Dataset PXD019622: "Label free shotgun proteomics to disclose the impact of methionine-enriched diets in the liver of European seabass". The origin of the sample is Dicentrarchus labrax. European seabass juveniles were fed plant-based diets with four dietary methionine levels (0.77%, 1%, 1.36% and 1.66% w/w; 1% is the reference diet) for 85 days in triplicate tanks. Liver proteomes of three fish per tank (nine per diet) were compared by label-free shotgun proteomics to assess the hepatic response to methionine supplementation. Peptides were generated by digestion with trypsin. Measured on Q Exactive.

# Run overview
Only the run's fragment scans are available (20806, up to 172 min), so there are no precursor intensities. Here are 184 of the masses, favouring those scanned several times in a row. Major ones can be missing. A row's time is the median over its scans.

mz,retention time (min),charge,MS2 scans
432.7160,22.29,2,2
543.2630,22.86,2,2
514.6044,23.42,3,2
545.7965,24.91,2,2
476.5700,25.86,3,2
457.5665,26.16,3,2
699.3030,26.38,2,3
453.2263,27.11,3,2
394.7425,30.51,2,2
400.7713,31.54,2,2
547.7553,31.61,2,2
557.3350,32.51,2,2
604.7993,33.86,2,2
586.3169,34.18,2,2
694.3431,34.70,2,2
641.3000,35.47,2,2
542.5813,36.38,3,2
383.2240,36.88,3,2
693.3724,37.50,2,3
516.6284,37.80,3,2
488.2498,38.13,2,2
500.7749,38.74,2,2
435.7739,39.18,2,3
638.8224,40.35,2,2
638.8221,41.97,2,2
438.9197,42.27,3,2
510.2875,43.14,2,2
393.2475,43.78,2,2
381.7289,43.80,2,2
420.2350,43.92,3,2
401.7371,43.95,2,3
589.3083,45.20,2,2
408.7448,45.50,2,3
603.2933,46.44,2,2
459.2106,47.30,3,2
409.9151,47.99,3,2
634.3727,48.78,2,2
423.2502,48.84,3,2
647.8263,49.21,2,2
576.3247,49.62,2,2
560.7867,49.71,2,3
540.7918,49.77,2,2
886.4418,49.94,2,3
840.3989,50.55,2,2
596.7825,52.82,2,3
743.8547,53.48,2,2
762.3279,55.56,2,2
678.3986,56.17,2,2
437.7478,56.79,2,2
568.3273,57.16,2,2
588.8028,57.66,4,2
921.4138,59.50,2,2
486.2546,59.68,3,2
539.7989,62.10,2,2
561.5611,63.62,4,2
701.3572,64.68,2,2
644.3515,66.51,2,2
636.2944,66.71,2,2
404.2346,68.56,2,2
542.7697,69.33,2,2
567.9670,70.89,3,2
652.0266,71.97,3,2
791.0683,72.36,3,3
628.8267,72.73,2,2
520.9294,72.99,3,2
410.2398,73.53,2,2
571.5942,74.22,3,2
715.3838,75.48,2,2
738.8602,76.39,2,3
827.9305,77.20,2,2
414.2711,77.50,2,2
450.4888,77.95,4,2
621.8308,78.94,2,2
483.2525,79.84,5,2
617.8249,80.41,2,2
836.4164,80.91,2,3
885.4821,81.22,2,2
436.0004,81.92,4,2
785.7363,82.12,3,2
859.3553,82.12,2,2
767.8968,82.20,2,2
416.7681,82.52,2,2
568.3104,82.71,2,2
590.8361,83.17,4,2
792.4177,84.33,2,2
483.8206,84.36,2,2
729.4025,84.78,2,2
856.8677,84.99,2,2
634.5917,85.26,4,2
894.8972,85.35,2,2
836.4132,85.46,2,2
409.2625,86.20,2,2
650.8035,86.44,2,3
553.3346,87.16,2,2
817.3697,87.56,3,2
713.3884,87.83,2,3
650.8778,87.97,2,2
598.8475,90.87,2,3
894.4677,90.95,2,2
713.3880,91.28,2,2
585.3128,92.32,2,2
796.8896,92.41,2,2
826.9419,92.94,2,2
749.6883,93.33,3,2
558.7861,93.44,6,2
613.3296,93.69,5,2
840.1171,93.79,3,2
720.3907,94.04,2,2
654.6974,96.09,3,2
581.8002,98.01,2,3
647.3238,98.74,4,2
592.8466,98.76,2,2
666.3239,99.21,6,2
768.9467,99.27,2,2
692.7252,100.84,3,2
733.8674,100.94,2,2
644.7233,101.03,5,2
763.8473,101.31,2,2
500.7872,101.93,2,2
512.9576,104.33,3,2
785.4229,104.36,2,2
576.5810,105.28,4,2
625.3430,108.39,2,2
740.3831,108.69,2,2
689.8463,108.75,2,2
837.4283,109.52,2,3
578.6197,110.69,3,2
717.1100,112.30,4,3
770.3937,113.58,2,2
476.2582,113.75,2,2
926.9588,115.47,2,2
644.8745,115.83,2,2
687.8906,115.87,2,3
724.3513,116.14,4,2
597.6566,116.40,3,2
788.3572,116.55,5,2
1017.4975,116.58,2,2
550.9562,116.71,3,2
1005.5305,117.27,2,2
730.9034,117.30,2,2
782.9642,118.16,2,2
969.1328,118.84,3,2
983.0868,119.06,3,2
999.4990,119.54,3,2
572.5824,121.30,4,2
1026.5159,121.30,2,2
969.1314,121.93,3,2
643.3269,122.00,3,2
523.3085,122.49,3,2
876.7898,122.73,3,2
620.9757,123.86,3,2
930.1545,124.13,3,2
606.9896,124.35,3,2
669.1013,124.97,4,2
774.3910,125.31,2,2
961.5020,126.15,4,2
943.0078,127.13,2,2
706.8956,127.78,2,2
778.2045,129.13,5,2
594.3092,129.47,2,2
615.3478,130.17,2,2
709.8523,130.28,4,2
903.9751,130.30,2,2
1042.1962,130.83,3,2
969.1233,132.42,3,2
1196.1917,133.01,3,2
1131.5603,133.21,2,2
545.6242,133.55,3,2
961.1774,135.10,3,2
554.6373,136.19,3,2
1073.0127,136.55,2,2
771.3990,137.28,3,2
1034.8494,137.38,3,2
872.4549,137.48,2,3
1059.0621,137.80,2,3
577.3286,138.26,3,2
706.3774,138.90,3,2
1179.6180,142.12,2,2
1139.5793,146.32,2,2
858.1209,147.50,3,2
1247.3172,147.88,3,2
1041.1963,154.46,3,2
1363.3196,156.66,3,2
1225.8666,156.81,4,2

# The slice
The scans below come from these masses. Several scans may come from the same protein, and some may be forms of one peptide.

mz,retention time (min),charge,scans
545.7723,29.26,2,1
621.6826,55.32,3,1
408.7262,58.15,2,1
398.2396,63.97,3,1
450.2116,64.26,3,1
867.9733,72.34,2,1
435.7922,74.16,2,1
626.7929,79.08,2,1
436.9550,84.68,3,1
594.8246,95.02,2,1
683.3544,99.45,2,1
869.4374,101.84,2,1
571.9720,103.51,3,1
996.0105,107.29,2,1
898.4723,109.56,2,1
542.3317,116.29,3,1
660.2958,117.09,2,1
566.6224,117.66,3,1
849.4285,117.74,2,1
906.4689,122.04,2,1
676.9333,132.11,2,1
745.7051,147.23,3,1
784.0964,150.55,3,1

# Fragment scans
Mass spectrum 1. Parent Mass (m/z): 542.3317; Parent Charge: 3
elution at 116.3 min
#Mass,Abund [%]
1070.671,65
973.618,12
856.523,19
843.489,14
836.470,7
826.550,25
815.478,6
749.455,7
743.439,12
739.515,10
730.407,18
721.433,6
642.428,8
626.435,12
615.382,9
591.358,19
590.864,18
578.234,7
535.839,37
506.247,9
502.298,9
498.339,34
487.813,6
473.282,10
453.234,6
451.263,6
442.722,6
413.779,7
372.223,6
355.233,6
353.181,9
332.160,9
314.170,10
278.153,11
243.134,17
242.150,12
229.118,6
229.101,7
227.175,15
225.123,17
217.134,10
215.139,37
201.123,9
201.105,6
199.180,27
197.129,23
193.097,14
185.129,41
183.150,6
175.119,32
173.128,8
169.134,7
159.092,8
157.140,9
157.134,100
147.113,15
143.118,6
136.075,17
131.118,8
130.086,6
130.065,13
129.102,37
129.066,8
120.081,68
Interpretation: ALELQPFSLKPLLR - 99%
Source protein: Sperm associated antigen 1 (SPAG1, A0A8C4E4I3)
Assignments:
a2+: 157.134
imm F: 120.081
y9+: 1070.671
b2+: 185.129
int. LE-CO: 215.139
y9++: 535.839
y4+: 498.339
y1+: 175.119
int. LL-CO: 199.180
y7+: 826.550
y10-NH3++: 591.358
y10-H2O++: 590.864
int. LE-H2O: 225.123
int. LE: 243.134
int. LL: 227.175
y5+: 626.435
y8+: 973.618
int. LQ: 242.150
b3+: 314.170
y6+: 739.515
int. SL: 201.123
int. PFS: 332.160
int. SL-CO: 173.128
y7++: 413.779

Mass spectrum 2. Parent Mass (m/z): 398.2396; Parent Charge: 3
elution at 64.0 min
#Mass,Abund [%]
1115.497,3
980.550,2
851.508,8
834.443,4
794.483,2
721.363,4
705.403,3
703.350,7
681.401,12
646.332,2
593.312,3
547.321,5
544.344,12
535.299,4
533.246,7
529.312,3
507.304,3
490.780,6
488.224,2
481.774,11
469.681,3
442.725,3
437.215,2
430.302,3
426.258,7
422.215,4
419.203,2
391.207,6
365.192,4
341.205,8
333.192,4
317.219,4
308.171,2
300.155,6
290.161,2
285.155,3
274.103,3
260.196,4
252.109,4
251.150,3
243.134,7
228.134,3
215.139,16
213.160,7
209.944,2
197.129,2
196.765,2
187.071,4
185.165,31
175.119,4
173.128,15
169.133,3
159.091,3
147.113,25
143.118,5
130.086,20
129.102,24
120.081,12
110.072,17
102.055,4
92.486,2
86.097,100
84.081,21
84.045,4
Interpretation: VLEGLHNLGIK - 99%
Source protein: UDP-glucose ceramide glucosyltransferase-like 1 (uggt2, A0A8C4IHV4)
Assignments:
imm L/I: 86.097
a2+: 185.165
y1+: 147.113
y1-H2O+: 129.102
imm K-NH3: 84.081
y1-NH3+: 130.086
imm H: 110.072
int. LE-CO: 215.139
y6+: 681.401
y5+: 544.344
y9-H2O++: 481.774
y8+: 851.508
y6++: 341.205
int. LE: 243.134
y8++: 426.258
b2+: 213.160
int. LEG: 300.155
y9++: 490.780
y10++: 547.321
int. EG: 187.071
imm E: 102.055
y3+: 317.219
y2+: 260.196
imm E-H2O: 84.045
int. GLHN: 422.215
int. LHN: 365.192
int. HN: 252.109
y4+: 430.302
int. NL: 228.134
int. LH: 251.150
int. NLG: 285.155
y7+: 794.483
int. GLH: 308.171
y9+: 980.550
int. EGLH: 437.215

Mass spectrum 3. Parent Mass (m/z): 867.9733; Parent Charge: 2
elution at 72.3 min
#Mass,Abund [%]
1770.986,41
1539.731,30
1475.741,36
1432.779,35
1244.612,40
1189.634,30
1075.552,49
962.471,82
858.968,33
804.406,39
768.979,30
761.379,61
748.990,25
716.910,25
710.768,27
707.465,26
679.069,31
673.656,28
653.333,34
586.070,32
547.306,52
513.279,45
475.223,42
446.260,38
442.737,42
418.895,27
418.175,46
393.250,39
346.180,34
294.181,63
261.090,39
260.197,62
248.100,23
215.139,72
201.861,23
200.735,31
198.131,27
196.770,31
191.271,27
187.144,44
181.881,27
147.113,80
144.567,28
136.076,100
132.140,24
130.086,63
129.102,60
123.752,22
Interpretation: IRQDYASGALLTGELK - 90%
Source protein: Tryptophan--tRNA ligase, cytoplasmic (wars1, A0A8C4DBT9)
Assignments:
imm Y: 136.076
b9+: 962.471
y1+: 147.113
y1-NH3+: 130.086
y2+: 260.197
y1-H2O+: 129.102
y5+: 547.306
b10+: 1075.552
b4+: 513.279
y4+: 446.260
b14+: 1475.741
p-H2O++: 858.968

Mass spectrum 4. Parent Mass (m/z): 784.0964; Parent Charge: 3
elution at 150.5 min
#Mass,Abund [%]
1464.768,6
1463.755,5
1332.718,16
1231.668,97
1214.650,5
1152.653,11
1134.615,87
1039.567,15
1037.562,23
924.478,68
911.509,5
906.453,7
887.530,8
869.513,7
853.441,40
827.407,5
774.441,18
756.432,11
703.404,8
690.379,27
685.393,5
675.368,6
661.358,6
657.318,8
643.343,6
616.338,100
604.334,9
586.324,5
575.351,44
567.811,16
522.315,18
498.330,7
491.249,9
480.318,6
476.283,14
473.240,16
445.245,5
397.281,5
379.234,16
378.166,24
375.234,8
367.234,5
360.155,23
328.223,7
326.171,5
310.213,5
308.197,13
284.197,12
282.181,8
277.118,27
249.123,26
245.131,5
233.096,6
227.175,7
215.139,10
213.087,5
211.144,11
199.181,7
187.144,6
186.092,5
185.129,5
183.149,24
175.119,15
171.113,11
Interpretation: FETLIVALMTPPIAYDVTSLR - 99%
Source protein: Annexin (anxa5b, A0A8C4I3G3)
Assignments:
y11++: 616.338
y11+: 1231.668
y10+: 1134.615
y8+: 924.478
y5+: 575.351
y7+: 853.441
b2+: 277.118
y6+: 690.379
a2+: 249.123
b3+: 378.166
int. PI-CO: 183.149
y9+: 1037.562
b3-H2O+: 360.155
b7+: 774.441
y12+: 1332.718
y10++: 567.811
b4-H2O+: 473.240
int. PPIA: 379.234
y1+: 175.119
y4+: 476.283
int. PPI: 308.197
int. IVA: 284.197
int. PI: 211.144
b7-H2O+: 756.432
int. VA: 171.113
int. TL: 215.139
b5+: 604.334
b4+: 491.249
int. PIA: 282.181
b8+: 887.530
y3+: 375.234
b6+: 703.404
int. LI-CO: 199.181
int. LI: 227.175
b8-H2O+: 869.513
int. TLI: 328.223
int. TL-CO: 187.144
int. MT: 233.096
y13+ iso1: 1464.768
b5-H2O+: 586.324
int. PIAY: 445.245
int. LIVA: 397.281
int. TLI-H2O: 310.213
int. AL: 185.129
y13+: 1463.755
y11-NH3+: 1214.650
int. LM: 245.131
b6-H2O+: 685.393

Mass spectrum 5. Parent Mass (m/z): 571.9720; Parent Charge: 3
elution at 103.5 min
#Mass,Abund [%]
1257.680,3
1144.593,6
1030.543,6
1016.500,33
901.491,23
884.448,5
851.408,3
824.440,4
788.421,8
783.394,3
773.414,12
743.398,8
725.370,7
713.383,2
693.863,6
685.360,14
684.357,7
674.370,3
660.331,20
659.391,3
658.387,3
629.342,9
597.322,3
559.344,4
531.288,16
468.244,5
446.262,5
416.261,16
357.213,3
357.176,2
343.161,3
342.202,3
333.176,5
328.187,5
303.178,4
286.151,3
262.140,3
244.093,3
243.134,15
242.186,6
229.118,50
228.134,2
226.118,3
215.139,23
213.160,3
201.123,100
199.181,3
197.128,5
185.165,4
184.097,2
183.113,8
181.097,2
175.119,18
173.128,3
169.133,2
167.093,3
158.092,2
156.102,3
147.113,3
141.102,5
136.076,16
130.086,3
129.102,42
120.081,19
Interpretation: DLVELKDQLEDIQR - 99%
Source protein: Uncharacterized protein (LOC127375666, A0A8C4DXN2)
Assignments:
a2+: 201.123
b2+: 229.118
y8+: 1016.500
int. EL-CO: 215.139
y5+: 660.331
y1+: 175.119
y4+: 531.288
y3+: 416.261
int. EL: 243.134
y6+: 773.414
y10++: 629.342
y12++: 743.398
y9+: 1144.593
int. LK: 242.186
y11++: 693.863
y7-NH3+: 884.448
b3+: 328.187
y2+: 303.178
int. LV-CO: 185.165
int. LVE: 342.202
y2-NH3+: 286.151
int. DQ: 244.093
y10+: 1257.680
int. LKD: 357.213
int. LV: 213.160
int. DQL: 357.176
y1-NH3+: 158.092

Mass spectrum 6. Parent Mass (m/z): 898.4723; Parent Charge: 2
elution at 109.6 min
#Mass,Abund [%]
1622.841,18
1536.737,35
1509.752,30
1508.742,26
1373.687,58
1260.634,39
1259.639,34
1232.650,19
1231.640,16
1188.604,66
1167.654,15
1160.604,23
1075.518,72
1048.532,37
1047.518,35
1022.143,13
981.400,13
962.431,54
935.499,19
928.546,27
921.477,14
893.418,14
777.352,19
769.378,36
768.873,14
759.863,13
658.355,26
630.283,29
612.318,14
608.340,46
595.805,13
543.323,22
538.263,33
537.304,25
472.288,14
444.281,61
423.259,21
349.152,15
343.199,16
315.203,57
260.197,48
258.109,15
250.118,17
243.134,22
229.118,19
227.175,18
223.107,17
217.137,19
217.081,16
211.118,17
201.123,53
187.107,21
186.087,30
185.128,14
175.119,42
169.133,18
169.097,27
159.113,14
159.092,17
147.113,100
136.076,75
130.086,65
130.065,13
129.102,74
Interpretation: AREGSEFGQLIANYIK - 99%
Source protein: UMP-CMP kinase (CMPK1, A0A8P4K2R7)
Assignments:
y1+: 147.113
imm Y: 136.076
y1-H2O+: 129.102
b10+: 1075.518
b11+: 1188.604
y1-NH3+: 130.086
b13+: 1373.687
b9+: 962.431
y2+: 260.197
y5+: 608.340
b12+ iso1: 1260.634
b14+: 1536.737
a10+: 1047.518
b12+: 1259.639
b10++: 538.263
int. GQ: 186.087
a14+ iso1: 1509.752
b6+: 630.283
a14+: 1508.742
y4+: 537.304
a11+: 1160.604
y3+: 423.259
a12+ iso1: 1232.650
b7+: 777.352
int. LI: 227.175
b2-NH3+: 211.118
a12+: 1231.640
int. SE: 217.081
int. ANY: 349.152
b14++: 768.873
int. IA: 185.128
b14-H2O++: 759.863

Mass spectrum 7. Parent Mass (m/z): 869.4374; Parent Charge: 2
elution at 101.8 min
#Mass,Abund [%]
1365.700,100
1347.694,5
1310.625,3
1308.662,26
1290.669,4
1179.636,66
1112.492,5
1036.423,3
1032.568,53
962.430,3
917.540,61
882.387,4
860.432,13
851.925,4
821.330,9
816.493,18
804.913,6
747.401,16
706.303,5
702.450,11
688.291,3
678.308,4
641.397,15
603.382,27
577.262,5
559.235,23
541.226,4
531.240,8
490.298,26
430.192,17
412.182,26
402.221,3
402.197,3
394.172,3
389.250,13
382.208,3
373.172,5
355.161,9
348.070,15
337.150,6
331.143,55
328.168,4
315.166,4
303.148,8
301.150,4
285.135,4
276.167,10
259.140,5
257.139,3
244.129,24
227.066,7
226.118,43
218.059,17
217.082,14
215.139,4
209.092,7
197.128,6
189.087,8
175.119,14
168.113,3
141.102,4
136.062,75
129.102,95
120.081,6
Interpretation: (ac)-SDKGEFDTNVLTLTR - 99%
Source protein: Fructose-1,6-bisphosphatase 1 (fbp1b, A0A8C4GRA8)
Assignments:
y12+: 1365.700
y10+: 1179.636
y8+: 917.540
y9+: 1032.568
y5+: 603.382
y4+: 490.298
b4-H2O+: 412.182
int. DK: 244.129
b5+: 559.235
y7+: 816.493
b4+: 430.192
y13++: 747.401
y1+: 175.119
a2+: 217.082
p-H2O++: 860.432
y3+: 389.250
y6+: 702.450
y2+: 276.167
b3-H2O+: 355.161
b7+: 821.330
a5+: 531.240
b2-H2O+: 227.066
y14++: 804.913
imm F: 120.081
int. LT-H2O: 197.128
y12-H2O+: 1347.694
b6+: 706.303
b3+: 373.172
y2-NH3+: 259.140
y11-H2O+: 1290.669
a6+: 678.308
int. LT: 215.139
int. DKG: 301.150
b5-H2O+: 541.226
int. KGE: 315.166
b9+: 1036.423
a4+: 402.197
b6-H2O+: 688.291

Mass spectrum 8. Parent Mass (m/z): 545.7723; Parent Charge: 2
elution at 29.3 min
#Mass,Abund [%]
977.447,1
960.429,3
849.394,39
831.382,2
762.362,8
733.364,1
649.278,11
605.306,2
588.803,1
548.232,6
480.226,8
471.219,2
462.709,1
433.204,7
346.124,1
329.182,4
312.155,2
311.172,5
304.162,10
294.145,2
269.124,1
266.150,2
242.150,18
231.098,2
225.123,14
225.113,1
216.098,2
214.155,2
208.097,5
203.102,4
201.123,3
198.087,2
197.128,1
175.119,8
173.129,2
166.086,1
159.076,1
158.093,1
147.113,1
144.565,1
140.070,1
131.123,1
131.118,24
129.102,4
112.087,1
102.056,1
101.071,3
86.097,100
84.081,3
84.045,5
Interpretation: IQSLTDEER - 99%
Source protein: Pterin-4-alpha-carbinolamine dehydratase (pcbd1, A0A8C4E9V4)
Assignments:
imm L/I: 86.097
y7+: 849.394
b2+: 242.150
b2-NH3+: 225.123
y5+: 649.278
y2+: 304.162
y1+: 175.119
y8-H2O++: 480.226
y6+: 762.362
y3+: 433.204
y4+: 548.232
b3-H2O+: 311.172
imm E-H2O: 84.045
b3+: 329.182
int. SL: 201.123
imm Q: 101.071
y8-NH3+: 960.429
int. QS: 216.098
b3-NH3+: 312.155
y7-H2O+: 831.382
int. SL-CO: 173.129
int. QS-H2O: 198.087
a2+: 214.155
int. TDE: 346.124
y1-NH3+: 158.093
y8+: 977.447
imm E: 102.056
imm R-NH3: 112.087

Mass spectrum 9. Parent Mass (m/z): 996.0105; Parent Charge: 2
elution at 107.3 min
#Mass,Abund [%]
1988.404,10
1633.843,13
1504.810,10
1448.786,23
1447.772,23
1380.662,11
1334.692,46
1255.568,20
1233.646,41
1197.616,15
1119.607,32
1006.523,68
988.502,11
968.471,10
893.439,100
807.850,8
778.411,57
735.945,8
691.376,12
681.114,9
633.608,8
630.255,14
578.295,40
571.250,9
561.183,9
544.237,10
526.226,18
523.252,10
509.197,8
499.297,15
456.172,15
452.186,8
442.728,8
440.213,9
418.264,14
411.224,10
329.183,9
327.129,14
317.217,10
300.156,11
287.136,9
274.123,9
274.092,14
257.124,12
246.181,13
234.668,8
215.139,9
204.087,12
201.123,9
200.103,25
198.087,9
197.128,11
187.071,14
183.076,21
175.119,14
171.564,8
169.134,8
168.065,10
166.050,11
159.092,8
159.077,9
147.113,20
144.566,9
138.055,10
Interpretation: AQGTGELTNLLN(deam)SIC(cam)TAVK - 99%
Source protein: Fructose-1,6-bisphosphatase 1 (fbp1b, A0A8C4GRA8)
Assignments:
y8+: 893.439
y9+: 1006.523
y7+: 778.411
y12+: 1334.692
y11+: 1233.646
y5+: 578.295
y10+: 1119.607
b2+: 200.103
y13+ iso1: 1448.786
y13+: 1447.772
b2-NH3+: 183.076
y1+: 147.113
b6-H2O+: 526.226
int. GE: 187.071
y4+: 418.264
y2+: 246.181
y15+: 1633.843
y6+: 691.376
b3+: 257.124
int. GEL: 300.156
int. LT-H2O: 197.128
y9-H2O+: 988.502
b6+: 544.237
b10-NH3+: 968.471
y3+: 317.217
int. LTN: 329.183
int. IC(cam): 274.123
int. GT: 159.077
int. QGT: 287.136
int. SI: 201.123
int. LT: 215.139

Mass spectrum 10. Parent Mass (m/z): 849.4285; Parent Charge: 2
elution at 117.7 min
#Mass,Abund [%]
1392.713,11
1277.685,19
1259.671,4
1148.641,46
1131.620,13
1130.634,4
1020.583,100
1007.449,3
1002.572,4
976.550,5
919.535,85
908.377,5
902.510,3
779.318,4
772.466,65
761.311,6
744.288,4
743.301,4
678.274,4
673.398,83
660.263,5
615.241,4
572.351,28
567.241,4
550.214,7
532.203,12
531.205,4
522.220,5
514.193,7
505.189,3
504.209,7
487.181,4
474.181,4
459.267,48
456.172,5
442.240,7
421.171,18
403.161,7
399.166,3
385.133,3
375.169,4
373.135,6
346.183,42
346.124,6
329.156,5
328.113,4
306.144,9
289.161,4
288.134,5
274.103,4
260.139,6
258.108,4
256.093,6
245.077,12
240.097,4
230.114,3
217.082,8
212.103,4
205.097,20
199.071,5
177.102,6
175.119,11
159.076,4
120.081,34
Interpretation: FGTDEQTFVTILGNR - 99%
Source protein: Annexin (anxa5b, A0A8C4I3G3)
Assignments:
y9+: 1020.583
y8+: 919.535
y6+: 673.398
y7+: 772.466
y4+: 459.267
y10+: 1148.641
y3+: 346.183
imm F: 120.081
y5+: 572.351
b2+: 205.097
y11+: 1277.685
b4+: 421.171
y10-NH3+: 1131.620
b5-H2O+: 532.203
int. DE: 245.077
y1+: 175.119
y12+: 1392.713
b3+: 306.144
int. TD: 217.082
b4-H2O+: 403.161
b5+: 550.214
y4-NH3+: 442.240
a2+: 177.102
b7-H2O+: 761.311
int. TDE: 346.124
int. DEQ: 373.135
int. GTD-H2O: 256.093
y3-NH3+: 329.156
int. TD-H2O: 199.071
b6-H2O+: 660.263
a5+: 522.220
b3-H2O+: 288.134
b8-H2O+: 908.377
int. GTD: 274.103
int. EQ: 258.108
int. EQ-H2O: 240.097
int. TDE-H2O: 328.113
b7+: 779.318
y10-H2O+: 1130.634
y9-H2O+: 1002.572
int. QT-H2O: 212.103
int. TDEQ: 474.181
y11-H2O+: 1259.671
int. GT: 159.076
b6+: 678.274
y2+: 289.161
y8-NH3+: 902.510
b9-H2O+: 1007.449
int. QT: 230.114

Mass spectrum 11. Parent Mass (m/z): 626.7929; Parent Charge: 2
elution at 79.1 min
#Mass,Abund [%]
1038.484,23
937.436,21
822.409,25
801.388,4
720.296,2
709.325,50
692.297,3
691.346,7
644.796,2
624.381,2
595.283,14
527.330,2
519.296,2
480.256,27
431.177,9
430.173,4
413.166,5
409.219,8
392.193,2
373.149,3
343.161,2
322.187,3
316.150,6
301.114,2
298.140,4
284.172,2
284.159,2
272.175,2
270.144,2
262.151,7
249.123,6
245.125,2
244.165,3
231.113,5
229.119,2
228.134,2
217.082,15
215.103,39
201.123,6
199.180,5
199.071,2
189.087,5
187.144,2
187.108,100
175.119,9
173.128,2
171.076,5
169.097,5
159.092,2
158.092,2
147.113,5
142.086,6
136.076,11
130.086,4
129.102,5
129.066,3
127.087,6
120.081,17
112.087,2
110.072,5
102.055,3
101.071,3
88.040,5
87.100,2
Interpretation: DVTDINDAFSR - 99%
Source protein: Beta-hexosaminidase (hexb, A0A8C4NR05)
Assignments:
a2+: 187.108
y6+: 709.325
b2+: 215.103
y4+: 480.256
y7+: 822.409
y9+: 1038.484
y8+: 937.436
imm F: 120.081
int. TD: 217.082
y5+: 595.283
y1+: 175.119
b4+: 431.177
y3+: 409.219
y2+: 262.151
b3+: 316.150
int. VT: 201.123
int. TD-CO: 189.087
b4-H2O+: 413.166
a1+: 88.040
y6-NH3+: 692.297
y2-NH3+: 245.125
int. DI: 229.119
int. NDA: 301.114
int. TD-H2O: 199.071
int. IN: 228.134
y1-NH3+: 158.092
y3-NH3+: 392.193
int. DIN: 343.161
imm R-NH3: 112.087
int. VT-CO: 173.128

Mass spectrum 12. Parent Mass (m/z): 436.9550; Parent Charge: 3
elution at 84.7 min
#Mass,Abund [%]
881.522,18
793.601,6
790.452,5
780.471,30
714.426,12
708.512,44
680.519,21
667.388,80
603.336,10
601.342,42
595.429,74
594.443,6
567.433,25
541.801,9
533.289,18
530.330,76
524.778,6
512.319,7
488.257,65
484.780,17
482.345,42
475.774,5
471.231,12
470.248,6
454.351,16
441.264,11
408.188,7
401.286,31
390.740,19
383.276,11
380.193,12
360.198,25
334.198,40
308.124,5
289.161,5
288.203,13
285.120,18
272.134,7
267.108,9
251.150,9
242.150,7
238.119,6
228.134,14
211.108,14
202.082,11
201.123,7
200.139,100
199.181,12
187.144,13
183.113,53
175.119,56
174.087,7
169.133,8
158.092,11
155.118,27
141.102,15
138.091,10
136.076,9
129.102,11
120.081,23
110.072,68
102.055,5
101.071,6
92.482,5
Interpretation: RLLVILLQANR - 99%
Source protein: Annexin (anxa5b, A0A8C4I3G3)
Assignments:
b5+: 595.429
y4+: 488.257
y1+: 175.119
b6+: 708.512
b4+: 482.345
y5+: 601.342
y3+: 360.198
a5+: 567.433
a6+: 680.519
a4+: 454.351
y6+: 714.426
y4-NH3+: 471.231
b3+: 383.276
y1-NH3+: 158.092
y2-NH3+: 272.134
imm Q: 101.071
y4-H2O+: 470.248
y2+: 289.161
Looks chimeric with: NLNSTLHELLR (3+), giving b2+ 228.134, y2+ 288.203, y3+ 401.286, y4+ 530.330, y5+ 667.388, y6+ 780.471, y7+ 881.522

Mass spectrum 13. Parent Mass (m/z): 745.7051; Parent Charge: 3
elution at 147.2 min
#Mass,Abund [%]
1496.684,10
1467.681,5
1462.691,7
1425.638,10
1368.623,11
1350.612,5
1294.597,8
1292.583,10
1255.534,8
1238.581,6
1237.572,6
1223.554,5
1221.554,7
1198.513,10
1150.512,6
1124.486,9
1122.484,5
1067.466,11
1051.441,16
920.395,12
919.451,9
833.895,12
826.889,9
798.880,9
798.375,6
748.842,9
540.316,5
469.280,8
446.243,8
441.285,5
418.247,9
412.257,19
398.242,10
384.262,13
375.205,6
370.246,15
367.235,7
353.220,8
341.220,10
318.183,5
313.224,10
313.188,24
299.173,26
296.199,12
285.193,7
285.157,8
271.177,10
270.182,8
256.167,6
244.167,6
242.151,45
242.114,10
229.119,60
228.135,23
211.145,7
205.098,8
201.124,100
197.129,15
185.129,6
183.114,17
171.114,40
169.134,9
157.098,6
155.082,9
Interpretation: IPGAEGLRIEFDRQC(cam)STER as its M+1 isotope - 55%
Source protein: E3 ubiquitin-protein ligase HERC2 (herc2, A0A8C4H474), if the peptide is right
Assignments:
y8+: 1051.441
y9+: 1198.513
y12++: 798.880
b2+: 211.145

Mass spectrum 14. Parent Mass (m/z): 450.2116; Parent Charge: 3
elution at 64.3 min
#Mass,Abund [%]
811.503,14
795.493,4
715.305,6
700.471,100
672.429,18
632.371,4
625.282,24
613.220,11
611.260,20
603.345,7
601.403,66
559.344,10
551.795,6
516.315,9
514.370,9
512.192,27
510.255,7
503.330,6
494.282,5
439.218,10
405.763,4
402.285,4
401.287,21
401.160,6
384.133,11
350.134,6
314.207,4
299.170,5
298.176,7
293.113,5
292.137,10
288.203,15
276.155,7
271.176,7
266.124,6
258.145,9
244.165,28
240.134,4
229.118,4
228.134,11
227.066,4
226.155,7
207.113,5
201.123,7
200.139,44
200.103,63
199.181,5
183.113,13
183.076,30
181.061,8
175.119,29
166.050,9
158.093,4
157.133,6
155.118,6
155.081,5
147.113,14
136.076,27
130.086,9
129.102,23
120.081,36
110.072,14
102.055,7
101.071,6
Interpretation: DMHQVLDAYEK - 99%
Source protein: Tryptophan--tRNA ligase, cytoplasmic (wars1, A0A8C4DBT9)
Assignments:
imm Y: 136.076
b4+: 512.192
y5+: 625.282
y1-H2O+: 129.102
b5+: 611.260
imm H: 110.072
y1+: 147.113
b3+: 384.133
y3+: 439.218
y2-H2O+: 258.145
y1-NH3+: 130.086
y2+: 276.155
imm E: 102.055
y4+: 510.255
imm Q: 101.071
Looks chimeric with: AQVSLLIR (2+), giving y1+ 175.119, b2+ 200.103, y2+ 288.203, b3+ 299.170, y3+ 401.287, y4+ 514.370, y5+ 601.403, y6+ 700.471

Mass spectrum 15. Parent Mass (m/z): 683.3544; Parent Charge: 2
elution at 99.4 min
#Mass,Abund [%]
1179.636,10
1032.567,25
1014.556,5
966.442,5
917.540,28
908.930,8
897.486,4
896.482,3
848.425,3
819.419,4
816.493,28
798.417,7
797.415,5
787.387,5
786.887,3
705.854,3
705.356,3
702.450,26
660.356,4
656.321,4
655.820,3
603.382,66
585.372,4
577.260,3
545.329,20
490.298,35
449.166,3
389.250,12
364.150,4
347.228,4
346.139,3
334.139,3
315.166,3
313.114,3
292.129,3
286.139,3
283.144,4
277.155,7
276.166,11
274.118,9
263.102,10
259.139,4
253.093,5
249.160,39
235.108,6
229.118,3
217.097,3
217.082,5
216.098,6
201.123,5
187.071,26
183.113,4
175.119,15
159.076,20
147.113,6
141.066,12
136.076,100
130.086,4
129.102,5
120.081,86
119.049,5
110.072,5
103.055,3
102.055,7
Compared with scan 7, the neutral mass is about 372.17 Da lighter. The peaks in common include that scan's y3+, y4+, y5+, y6+, y7+, y8+, y9+ and y10+. Moved by the same mass: scan 7's b5+ to 187.071 (b2+ here), b6+ to 334.139 (b3+ here), b7+ to 449.166 (b4+ here).
Interpretation: GEFDTNVLTLTR - 99%
Source protein: Fructose-1,6-bisphosphatase 1 (fbp1b, A0A8C4GRA8)
Assignments:
imm F: 120.081
y5+: 603.382
y4+: 490.298
y7+: 816.493
y8+: 917.540
b2+: 187.071
y6+: 702.450
y9+: 1032.567
a2+: 159.076
y1+: 175.119
y3+: 389.250
y2+: 276.166
int. FD: 263.102
y10+: 1179.636
imm E: 102.055
int. FD-CO: 235.108
int. TN: 216.098
int. DT: 217.082
y9-H2O+: 1014.556
int. FDT: 364.150
y2-NH3+: 259.139
y5-H2O+: 585.372
b3+: 334.139
int. FDT-H2O: 346.139
int. TNV: 315.166
b4+: 449.166

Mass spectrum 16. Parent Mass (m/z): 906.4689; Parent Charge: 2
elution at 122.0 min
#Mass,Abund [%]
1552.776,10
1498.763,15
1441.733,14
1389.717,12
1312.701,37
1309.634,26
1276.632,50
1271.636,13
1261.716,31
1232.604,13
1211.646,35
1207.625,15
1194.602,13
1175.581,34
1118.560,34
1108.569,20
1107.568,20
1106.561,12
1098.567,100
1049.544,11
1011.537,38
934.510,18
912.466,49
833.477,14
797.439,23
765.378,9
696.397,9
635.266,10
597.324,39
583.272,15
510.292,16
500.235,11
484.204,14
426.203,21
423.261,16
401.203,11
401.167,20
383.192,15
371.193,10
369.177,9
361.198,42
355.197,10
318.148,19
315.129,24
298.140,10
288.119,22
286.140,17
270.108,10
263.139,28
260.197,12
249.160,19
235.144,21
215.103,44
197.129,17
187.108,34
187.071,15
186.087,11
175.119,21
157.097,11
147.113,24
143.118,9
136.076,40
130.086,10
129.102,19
Interpretation: VDVGETLSVDTVSSYLK - 99%
Source protein: UDP-glucose ceramide glucosyltransferase-like 1 (uggt2, A0A8C4IHV4)
Assignments:
y10+: 1098.567
y8+: 912.466
b2+: 215.103
imm Y: 136.076
y5+: 597.324
y9+: 1011.537
y12+: 1312.701
y11+: 1211.646
a2+: 187.108
y1+: 147.113
y7+: 797.439
int. GET: 288.119
int. DVGE: 401.167
y1-H2O+: 129.102
int. VGE: 286.140
y3+: 423.261
y4+: 510.292
b6-H2O+: 583.272
y14+: 1498.763
int. GE: 187.071
y13+: 1441.733
y2+: 260.197
b5+: 500.235
int. VG: 157.097
int. GETL: 401.203
b4+: 371.193
int. GET-H2O: 270.108
y1-NH3+: 130.086
y6+: 696.397

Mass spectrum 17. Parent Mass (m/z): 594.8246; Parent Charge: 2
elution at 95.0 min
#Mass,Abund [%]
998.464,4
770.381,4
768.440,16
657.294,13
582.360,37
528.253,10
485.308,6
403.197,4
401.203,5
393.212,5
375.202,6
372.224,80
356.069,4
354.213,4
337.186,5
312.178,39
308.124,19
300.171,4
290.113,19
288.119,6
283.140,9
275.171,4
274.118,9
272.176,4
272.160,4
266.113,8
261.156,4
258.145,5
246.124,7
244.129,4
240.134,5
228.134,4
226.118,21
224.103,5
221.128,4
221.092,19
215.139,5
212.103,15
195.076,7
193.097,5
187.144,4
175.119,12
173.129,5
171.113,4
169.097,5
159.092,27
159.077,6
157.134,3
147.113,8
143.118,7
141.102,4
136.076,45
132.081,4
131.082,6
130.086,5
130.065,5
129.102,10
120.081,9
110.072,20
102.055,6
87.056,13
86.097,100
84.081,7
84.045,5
Interpretation: YGSLWPLPQK - 99%
Source protein: Beta-hexosaminidase (hexb, A0A8C4NR05)
Assignments:
imm L/I: 86.097
y3+: 372.224
imm Y: 136.076
y5+: 582.360
imm W: 159.092
int. PQ: 226.118
b3+: 308.124
b2+: 221.092
b3-H2O+: 290.113
y6+: 768.440
y1-H2O+: 129.102
y1+: 147.113
imm K-NH3: 84.081
y4+: 485.308
a2+: 193.097
y2-NH3+: 258.145
y1-NH3+: 130.086
imm Q-NH3: 84.045
y2+: 275.171
b4-H2O+: 403.197
int. LW-CO: 272.176
y3-H2O+: 354.213
int. LW: 300.171
Looks chimeric with: NPAISWINNLETDHR (3+), giving y1+ 175.119, b2+ 212.103, b3+ 283.140, y2+ 312.178, y4+ 528.253, y5+ 657.294, y6+ 770.381, y8+ 998.464

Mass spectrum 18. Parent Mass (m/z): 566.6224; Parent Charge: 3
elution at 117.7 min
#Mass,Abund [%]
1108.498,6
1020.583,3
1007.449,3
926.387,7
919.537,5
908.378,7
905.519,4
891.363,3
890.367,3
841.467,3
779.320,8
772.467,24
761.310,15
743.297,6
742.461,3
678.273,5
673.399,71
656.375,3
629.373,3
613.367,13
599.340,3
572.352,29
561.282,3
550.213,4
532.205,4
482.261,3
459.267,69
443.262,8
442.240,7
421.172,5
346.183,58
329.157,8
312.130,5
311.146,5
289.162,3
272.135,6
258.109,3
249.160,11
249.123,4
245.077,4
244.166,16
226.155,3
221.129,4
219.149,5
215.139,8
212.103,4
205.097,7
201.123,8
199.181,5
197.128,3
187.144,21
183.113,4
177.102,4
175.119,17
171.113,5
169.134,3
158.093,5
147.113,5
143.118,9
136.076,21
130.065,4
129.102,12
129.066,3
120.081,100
The same neutral mass as scan 10, at another charge and at about the same time. The peaks in common include scan 10's y2+, y3+, y4+, y5+, y6+, y7+, y8+ and y9+.
Interpretation: FGTDEQTFVTILGNR - 99%
Source protein: Annexin (anxa5b, A0A8C4I3G3)
Assignments:
imm F: 120.081
y6+: 673.399
y4+: 459.267
y3+: 346.183
y5+: 572.352
y7+: 772.467
int. TI-CO: 187.144
y1+: 175.119
b7-H2O+: 761.310
int. LG-CO: 143.118
int. VT: 201.123
y3-NH3+: 329.157
b7+: 779.320
int. TI: 215.139
y4-NH3+: 442.240
b8+: 926.387
b8-H2O+: 908.378
b2+: 205.097
b10-H2O+: 1108.498
y2-NH3+: 272.135
y1-NH3+: 158.093
b6+: 678.273
y8+: 919.537
int. LG: 171.113
b4+: 421.172
b5+: 550.213
int. TF: 249.123
int. TF-CO: 221.129
int. VT-H2O: 183.113
int. DE: 245.077
a2+: 177.102
b5-H2O+: 532.205
b9-H2O+: 1007.449
int. EQ: 258.109
y2+: 289.162
y9+: 1020.583
int. TI-H2O: 197.128
y6-NH3+: 656.375

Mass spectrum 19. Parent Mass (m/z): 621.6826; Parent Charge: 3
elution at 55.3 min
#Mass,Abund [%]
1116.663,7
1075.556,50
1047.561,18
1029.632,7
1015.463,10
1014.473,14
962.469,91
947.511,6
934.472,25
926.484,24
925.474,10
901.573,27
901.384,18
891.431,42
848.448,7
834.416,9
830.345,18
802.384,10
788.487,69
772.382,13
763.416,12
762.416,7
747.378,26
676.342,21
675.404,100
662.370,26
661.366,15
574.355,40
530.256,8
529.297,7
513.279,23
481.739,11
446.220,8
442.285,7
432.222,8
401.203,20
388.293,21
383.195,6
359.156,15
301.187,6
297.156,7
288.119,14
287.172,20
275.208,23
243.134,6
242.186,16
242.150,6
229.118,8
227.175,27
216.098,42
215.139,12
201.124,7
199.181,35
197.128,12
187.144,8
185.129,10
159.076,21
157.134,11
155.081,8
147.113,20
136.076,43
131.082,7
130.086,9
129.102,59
Compared with scan 3, this peptide measures about 128.09 Da heavier. Shared peaks include that scan's b4+, b9+, b10+ and y1+. Shifted by that mass: scan 3's y2+ to 388.293 (y3+ here), y4+ to 574.355 (y5+ here), y5+ to 675.404 (y6+ here).
Interpretation: IRQDYASGALLTGELKK - 99%
Source protein: Tryptophan--tRNA ligase, cytoplasmic (wars1, A0A8C4DBT9)
Assignments:
y6+: 675.404
b9+: 962.469
y7+: 788.487
y1-H2O+: 129.102
b10+: 1075.556
imm Y: 136.076
b8+: 891.431
y5+: 574.355
int. LL-CO: 199.181
int. LL: 227.175
y8+: 901.573
b6+: 747.378
a9+: 934.472
y2+: 275.208
b4+: 513.279
b5+: 676.342
y3+: 388.293
int. LTGE: 401.203
y1+: 147.113
a10+: 1047.561
int. LK: 242.186
int. TGE: 288.119
int. LT: 215.139
int. LT-H2O: 197.128
int. AL-CO: 157.134
b9++: 481.739
int. AL: 185.129
y1-NH3+: 130.086
b7+: 834.416
int. LT-CO: 187.144
b8++: 446.220
y10+: 1029.632
y11+: 1116.663
y8-H2O++: 442.285
int. EL: 243.134
int. GAL: 242.150
Looks chimeric with: TGGVYTPGAAFAK (2+), giving b2+ 159.076, b3+ 216.098, y7+ 661.366, y8+ 762.416, y9+ 925.474

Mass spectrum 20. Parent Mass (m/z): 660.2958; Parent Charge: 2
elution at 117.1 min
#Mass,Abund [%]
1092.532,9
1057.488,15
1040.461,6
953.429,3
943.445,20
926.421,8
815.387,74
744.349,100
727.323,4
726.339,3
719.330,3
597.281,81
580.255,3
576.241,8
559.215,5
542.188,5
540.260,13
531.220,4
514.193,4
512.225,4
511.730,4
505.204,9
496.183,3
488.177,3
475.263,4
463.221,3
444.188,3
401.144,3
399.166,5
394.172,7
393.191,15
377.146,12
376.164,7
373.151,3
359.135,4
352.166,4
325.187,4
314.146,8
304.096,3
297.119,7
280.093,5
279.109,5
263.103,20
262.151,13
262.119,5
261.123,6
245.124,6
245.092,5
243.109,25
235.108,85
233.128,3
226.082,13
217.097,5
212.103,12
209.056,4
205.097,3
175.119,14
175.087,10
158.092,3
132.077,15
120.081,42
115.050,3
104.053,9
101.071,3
Interpretation: DFNQAFGFMSR - 99%
Source protein: Pterin-4-alpha-carbinolamine dehydratase (pcbd1, A0A8C4E9V4)
Assignments:
y6+: 744.349
a2+: 235.108
y5+: 597.281
y7+: 815.387
imm F: 120.081
int. NQ: 243.109
b2+: 263.103
y8+: 943.445
y3+: 393.191
y9+: 1057.488
y1+: 175.119
y2+: 262.151
y4+: 540.260
b3+: 377.146
b4+: 505.204
imm M: 104.053
b5+: 576.241
y8-NH3+: 926.421
int. NQA: 314.146
y3-NH3+: 376.164
y9-NH3+: 1040.461
y2-NH3+: 245.124
b5-NH3+: 559.215
int. FN: 262.119
b2-H2O+: 245.092
int. FGF: 352.166
y6-NH3+: 727.323
b3-H2O+: 359.135
y5-NH3+: 580.255
b4-NH3+: 488.177
y1-NH3+: 158.092
y8-H2O++: 463.221
imm Q: 101.071
int. FG: 205.097
y6-H2O+: 726.339

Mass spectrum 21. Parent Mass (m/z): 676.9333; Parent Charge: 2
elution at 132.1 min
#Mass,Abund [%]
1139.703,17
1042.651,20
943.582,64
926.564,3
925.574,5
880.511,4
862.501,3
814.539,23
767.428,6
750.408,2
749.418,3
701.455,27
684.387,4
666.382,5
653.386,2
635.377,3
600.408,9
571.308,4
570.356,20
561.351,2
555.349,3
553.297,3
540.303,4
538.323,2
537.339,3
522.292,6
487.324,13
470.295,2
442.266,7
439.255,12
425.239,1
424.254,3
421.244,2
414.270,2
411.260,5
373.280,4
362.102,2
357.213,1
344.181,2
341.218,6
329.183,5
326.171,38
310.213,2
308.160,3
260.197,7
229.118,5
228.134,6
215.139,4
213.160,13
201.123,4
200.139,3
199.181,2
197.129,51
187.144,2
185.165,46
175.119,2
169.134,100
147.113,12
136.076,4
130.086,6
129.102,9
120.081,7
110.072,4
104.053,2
Interpretation: IVPVEITINLLK as its M+1 isotope - 99%
Source protein: UMP-CMP kinase (CMPK1, A0A8P4K2R7)
Assignments:
int. VP-CO: 169.134
y8+: 943.582
int. VP: 197.129
a2+: 185.165
int. PVE: 326.171
y6+: 701.455
y7+: 814.539
y10++: 570.356
y9+: 1042.651
y10+: 1139.703
y4+: 487.324
b2+: 213.160
int. PVEI: 439.255
y1+: 147.113
y5+: 600.408
y1-H2O+: 129.102
y2+: 260.197
int. ITIN: 442.266
y1-NH3+: 130.086
int. IN: 228.134
int. INL: 341.218
y8-H2O+: 925.574
int. TIN: 329.183
int. VE: 229.118
y3+: 373.280
int. PVEIT: 540.303
int. IT: 215.139
int. VE-CO: 201.123
y8-NH3+: 926.564
int. IN-CO: 200.139
int. PVE-H2O: 308.160
int. EIT: 344.181
int. PVEITI: 653.386
b5+: 538.323
b3+: 310.213
int. IT-CO: 187.144
y10-H2O++: 561.351
y4-NH3+: 470.295
int. VPVE: 425.239

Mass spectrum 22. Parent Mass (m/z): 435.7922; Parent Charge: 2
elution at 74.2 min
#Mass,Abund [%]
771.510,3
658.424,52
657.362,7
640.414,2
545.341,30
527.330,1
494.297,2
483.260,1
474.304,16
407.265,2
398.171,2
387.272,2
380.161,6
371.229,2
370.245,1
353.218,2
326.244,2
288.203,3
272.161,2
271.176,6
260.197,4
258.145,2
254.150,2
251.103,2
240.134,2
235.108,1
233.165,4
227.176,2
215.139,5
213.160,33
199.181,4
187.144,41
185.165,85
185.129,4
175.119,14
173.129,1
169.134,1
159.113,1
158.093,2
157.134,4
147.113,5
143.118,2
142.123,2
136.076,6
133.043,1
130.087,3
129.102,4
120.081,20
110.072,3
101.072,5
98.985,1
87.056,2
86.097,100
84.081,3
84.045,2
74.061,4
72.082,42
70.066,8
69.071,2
Interpretation: VILASVLR - 99%
Source protein: Cytochrome P450 4V2 (LOC127354052, A0A8C4INV9)
Assignments:
imm L/I: 86.097
a2+: 185.165
y6+: 658.424
imm V: 72.082
b2+: 213.160
y5+: 545.341
y4+: 474.304
y1+: 175.119
y2-NH3+: 271.176
int. LA-CO: 157.134
int. IL-CO: 199.181
int. LA: 185.129
y2+: 288.203
y7+: 771.510
int. LAS: 272.161
b3+: 326.244
y3+: 387.272
int. LAS-H2O: 254.150
int. IL: 227.176
y1-NH3+: 158.093
int. ASV-H2O: 240.134
int. LASV: 371.229
y6-H2O+: 640.414
int. ASV: 258.145
y3-NH3+: 370.245
y5-H2O+: 527.330

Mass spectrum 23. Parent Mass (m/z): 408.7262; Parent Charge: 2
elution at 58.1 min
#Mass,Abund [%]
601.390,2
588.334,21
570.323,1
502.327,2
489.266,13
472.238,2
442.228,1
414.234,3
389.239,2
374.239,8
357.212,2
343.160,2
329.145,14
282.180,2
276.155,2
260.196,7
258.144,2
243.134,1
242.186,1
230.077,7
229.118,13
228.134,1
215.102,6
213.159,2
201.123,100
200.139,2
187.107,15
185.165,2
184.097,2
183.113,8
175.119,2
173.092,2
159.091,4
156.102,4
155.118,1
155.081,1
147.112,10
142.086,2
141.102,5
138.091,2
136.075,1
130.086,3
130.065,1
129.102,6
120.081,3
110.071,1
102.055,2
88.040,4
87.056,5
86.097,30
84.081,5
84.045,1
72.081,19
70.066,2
Interpretation: DLVDNLK - 99%
Source protein: Annexin (anxa5b, A0A8C4I3G3)
Assignments:
a2+: 201.123
imm L/I: 86.097
y5+: 588.334
imm V: 72.081
int. VD-CO: 187.107
int. VDN: 329.145
y4+: 489.266
b2+: 229.118
y1+: 147.112
y3+: 374.239
y2+: 260.196
int. DN: 230.077
y1-H2O+: 129.102
int. VD: 215.102
imm K-NH3: 84.081
imm N: 87.056
a1+: 88.040
y1-NH3+: 130.086
int. LV: 213.159
int. NL-CO: 200.139
int. LV-CO: 185.165
y3-NH3+: 357.212
y4-NH3+: 472.238
int. DNL: 343.160
int. LVDN: 442.228
int. NL: 228.134
y2-H2O+: 242.186
y5-H2O+: 570.323

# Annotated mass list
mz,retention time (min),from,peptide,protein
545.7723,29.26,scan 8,IQSLTDEER,pcbd1
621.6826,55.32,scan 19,IRQDYASGALLTGELKK,wars1
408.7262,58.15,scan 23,DLVDNLK,anxa5b
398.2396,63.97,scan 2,VLEGLHNLGIK,uggt2
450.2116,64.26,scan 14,DMHQVLDAYEK,wars1
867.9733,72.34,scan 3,IRQDYASGALLTGELK,wars1
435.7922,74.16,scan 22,VILASVLR,Cytochrome P450 4V2 (A0A8C4INV9)
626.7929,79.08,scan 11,DVTDINDAFSR,hexb
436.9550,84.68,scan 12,RLLVILLQANR,anxa5b
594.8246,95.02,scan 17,YGSLWPLPQK,hexb
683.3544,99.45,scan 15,GEFDTNVLTLTR,fbp1b
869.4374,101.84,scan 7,(ac)-SDKGEFDTNVLTLTR,fbp1b
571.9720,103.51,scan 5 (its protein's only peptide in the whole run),DLVELKDQLEDIQR,Uncharacterized protein (A0A8C4DXN2) (rests on one peptide)
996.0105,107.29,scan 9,AQGTGELTNLLN(deam)SIC(cam)TAVK,fbp1b
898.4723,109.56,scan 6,AREGSEFGQLIANYIK,CMPK1
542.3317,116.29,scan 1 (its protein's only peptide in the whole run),ALELQPFSLKPLLR,SPAG1 (rests on one peptide)
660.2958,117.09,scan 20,DFNQAFGFMSR,pcbd1
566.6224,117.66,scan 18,FGTDEQTFVTILGNR,anxa5b
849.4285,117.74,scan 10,FGTDEQTFVTILGNR,anxa5b
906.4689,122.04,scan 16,VDVGETLSVDTVSSYLK,uggt2
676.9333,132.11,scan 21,IVPVEITINLLK as its M+1 isotope,CMPK1
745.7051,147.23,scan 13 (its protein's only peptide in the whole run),IPGAEGLRIEFDRQC(cam)STER as its M+1 isotope (uncertain),"herc2, if the peptide is right (rests on one peptide)"
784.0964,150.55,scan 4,FETLIVALMTPPIAYDVTSLR,anxa5b

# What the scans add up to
- Scans 2 and 16: 2 peptides of UDP-glucose ceramide glucosyltransferase-like 1 (uggt2, A0A8C4IHV4). These scans cover residues 396-406 and 554-570 of its 1549 residues.
- Scans 3, 14 and 19: 3 peptides of Tryptophan--tRNA ligase, cytoplasmic (wars1, A0A8C4DBT9). These scans cover residues 148-158 and 422-438 of its 476 residues.
- Scans 4, 10, 12, 18 and 23: 4 peptides of Annexin (anxa5b, A0A8C4I3G3). These scans cover residues 62-68, 75-95, 149-159 and 183-197 of its 317 residues.
- Scans 6 and 21: 2 peptides of UMP-CMP kinase (CMPK1, A0A8P4K2R7). These scans cover residues 66-81 and 85-96 of its 219 residues.
- Scans 7, 9 and 15: 3 peptides of Fructose-1,6-bisphosphatase 1 (fbp1b, A0A8C4GRA8). These scans cover residues 2-16 and 25-43 of its 337 residues.
- Scans 8 and 20: 2 peptides of Pterin-4-alpha-carbinolamine dehydratase (pcbd1, A0A8C4E9V4). These scans cover residues 5-13 and 42-52 of its 102 residues.
- Scans 11 and 17: 2 peptides of Beta-hexosaminidase (hexb, A0A8C4NR05). These scans cover residues 50-59 and 518-528 of its 558 residues.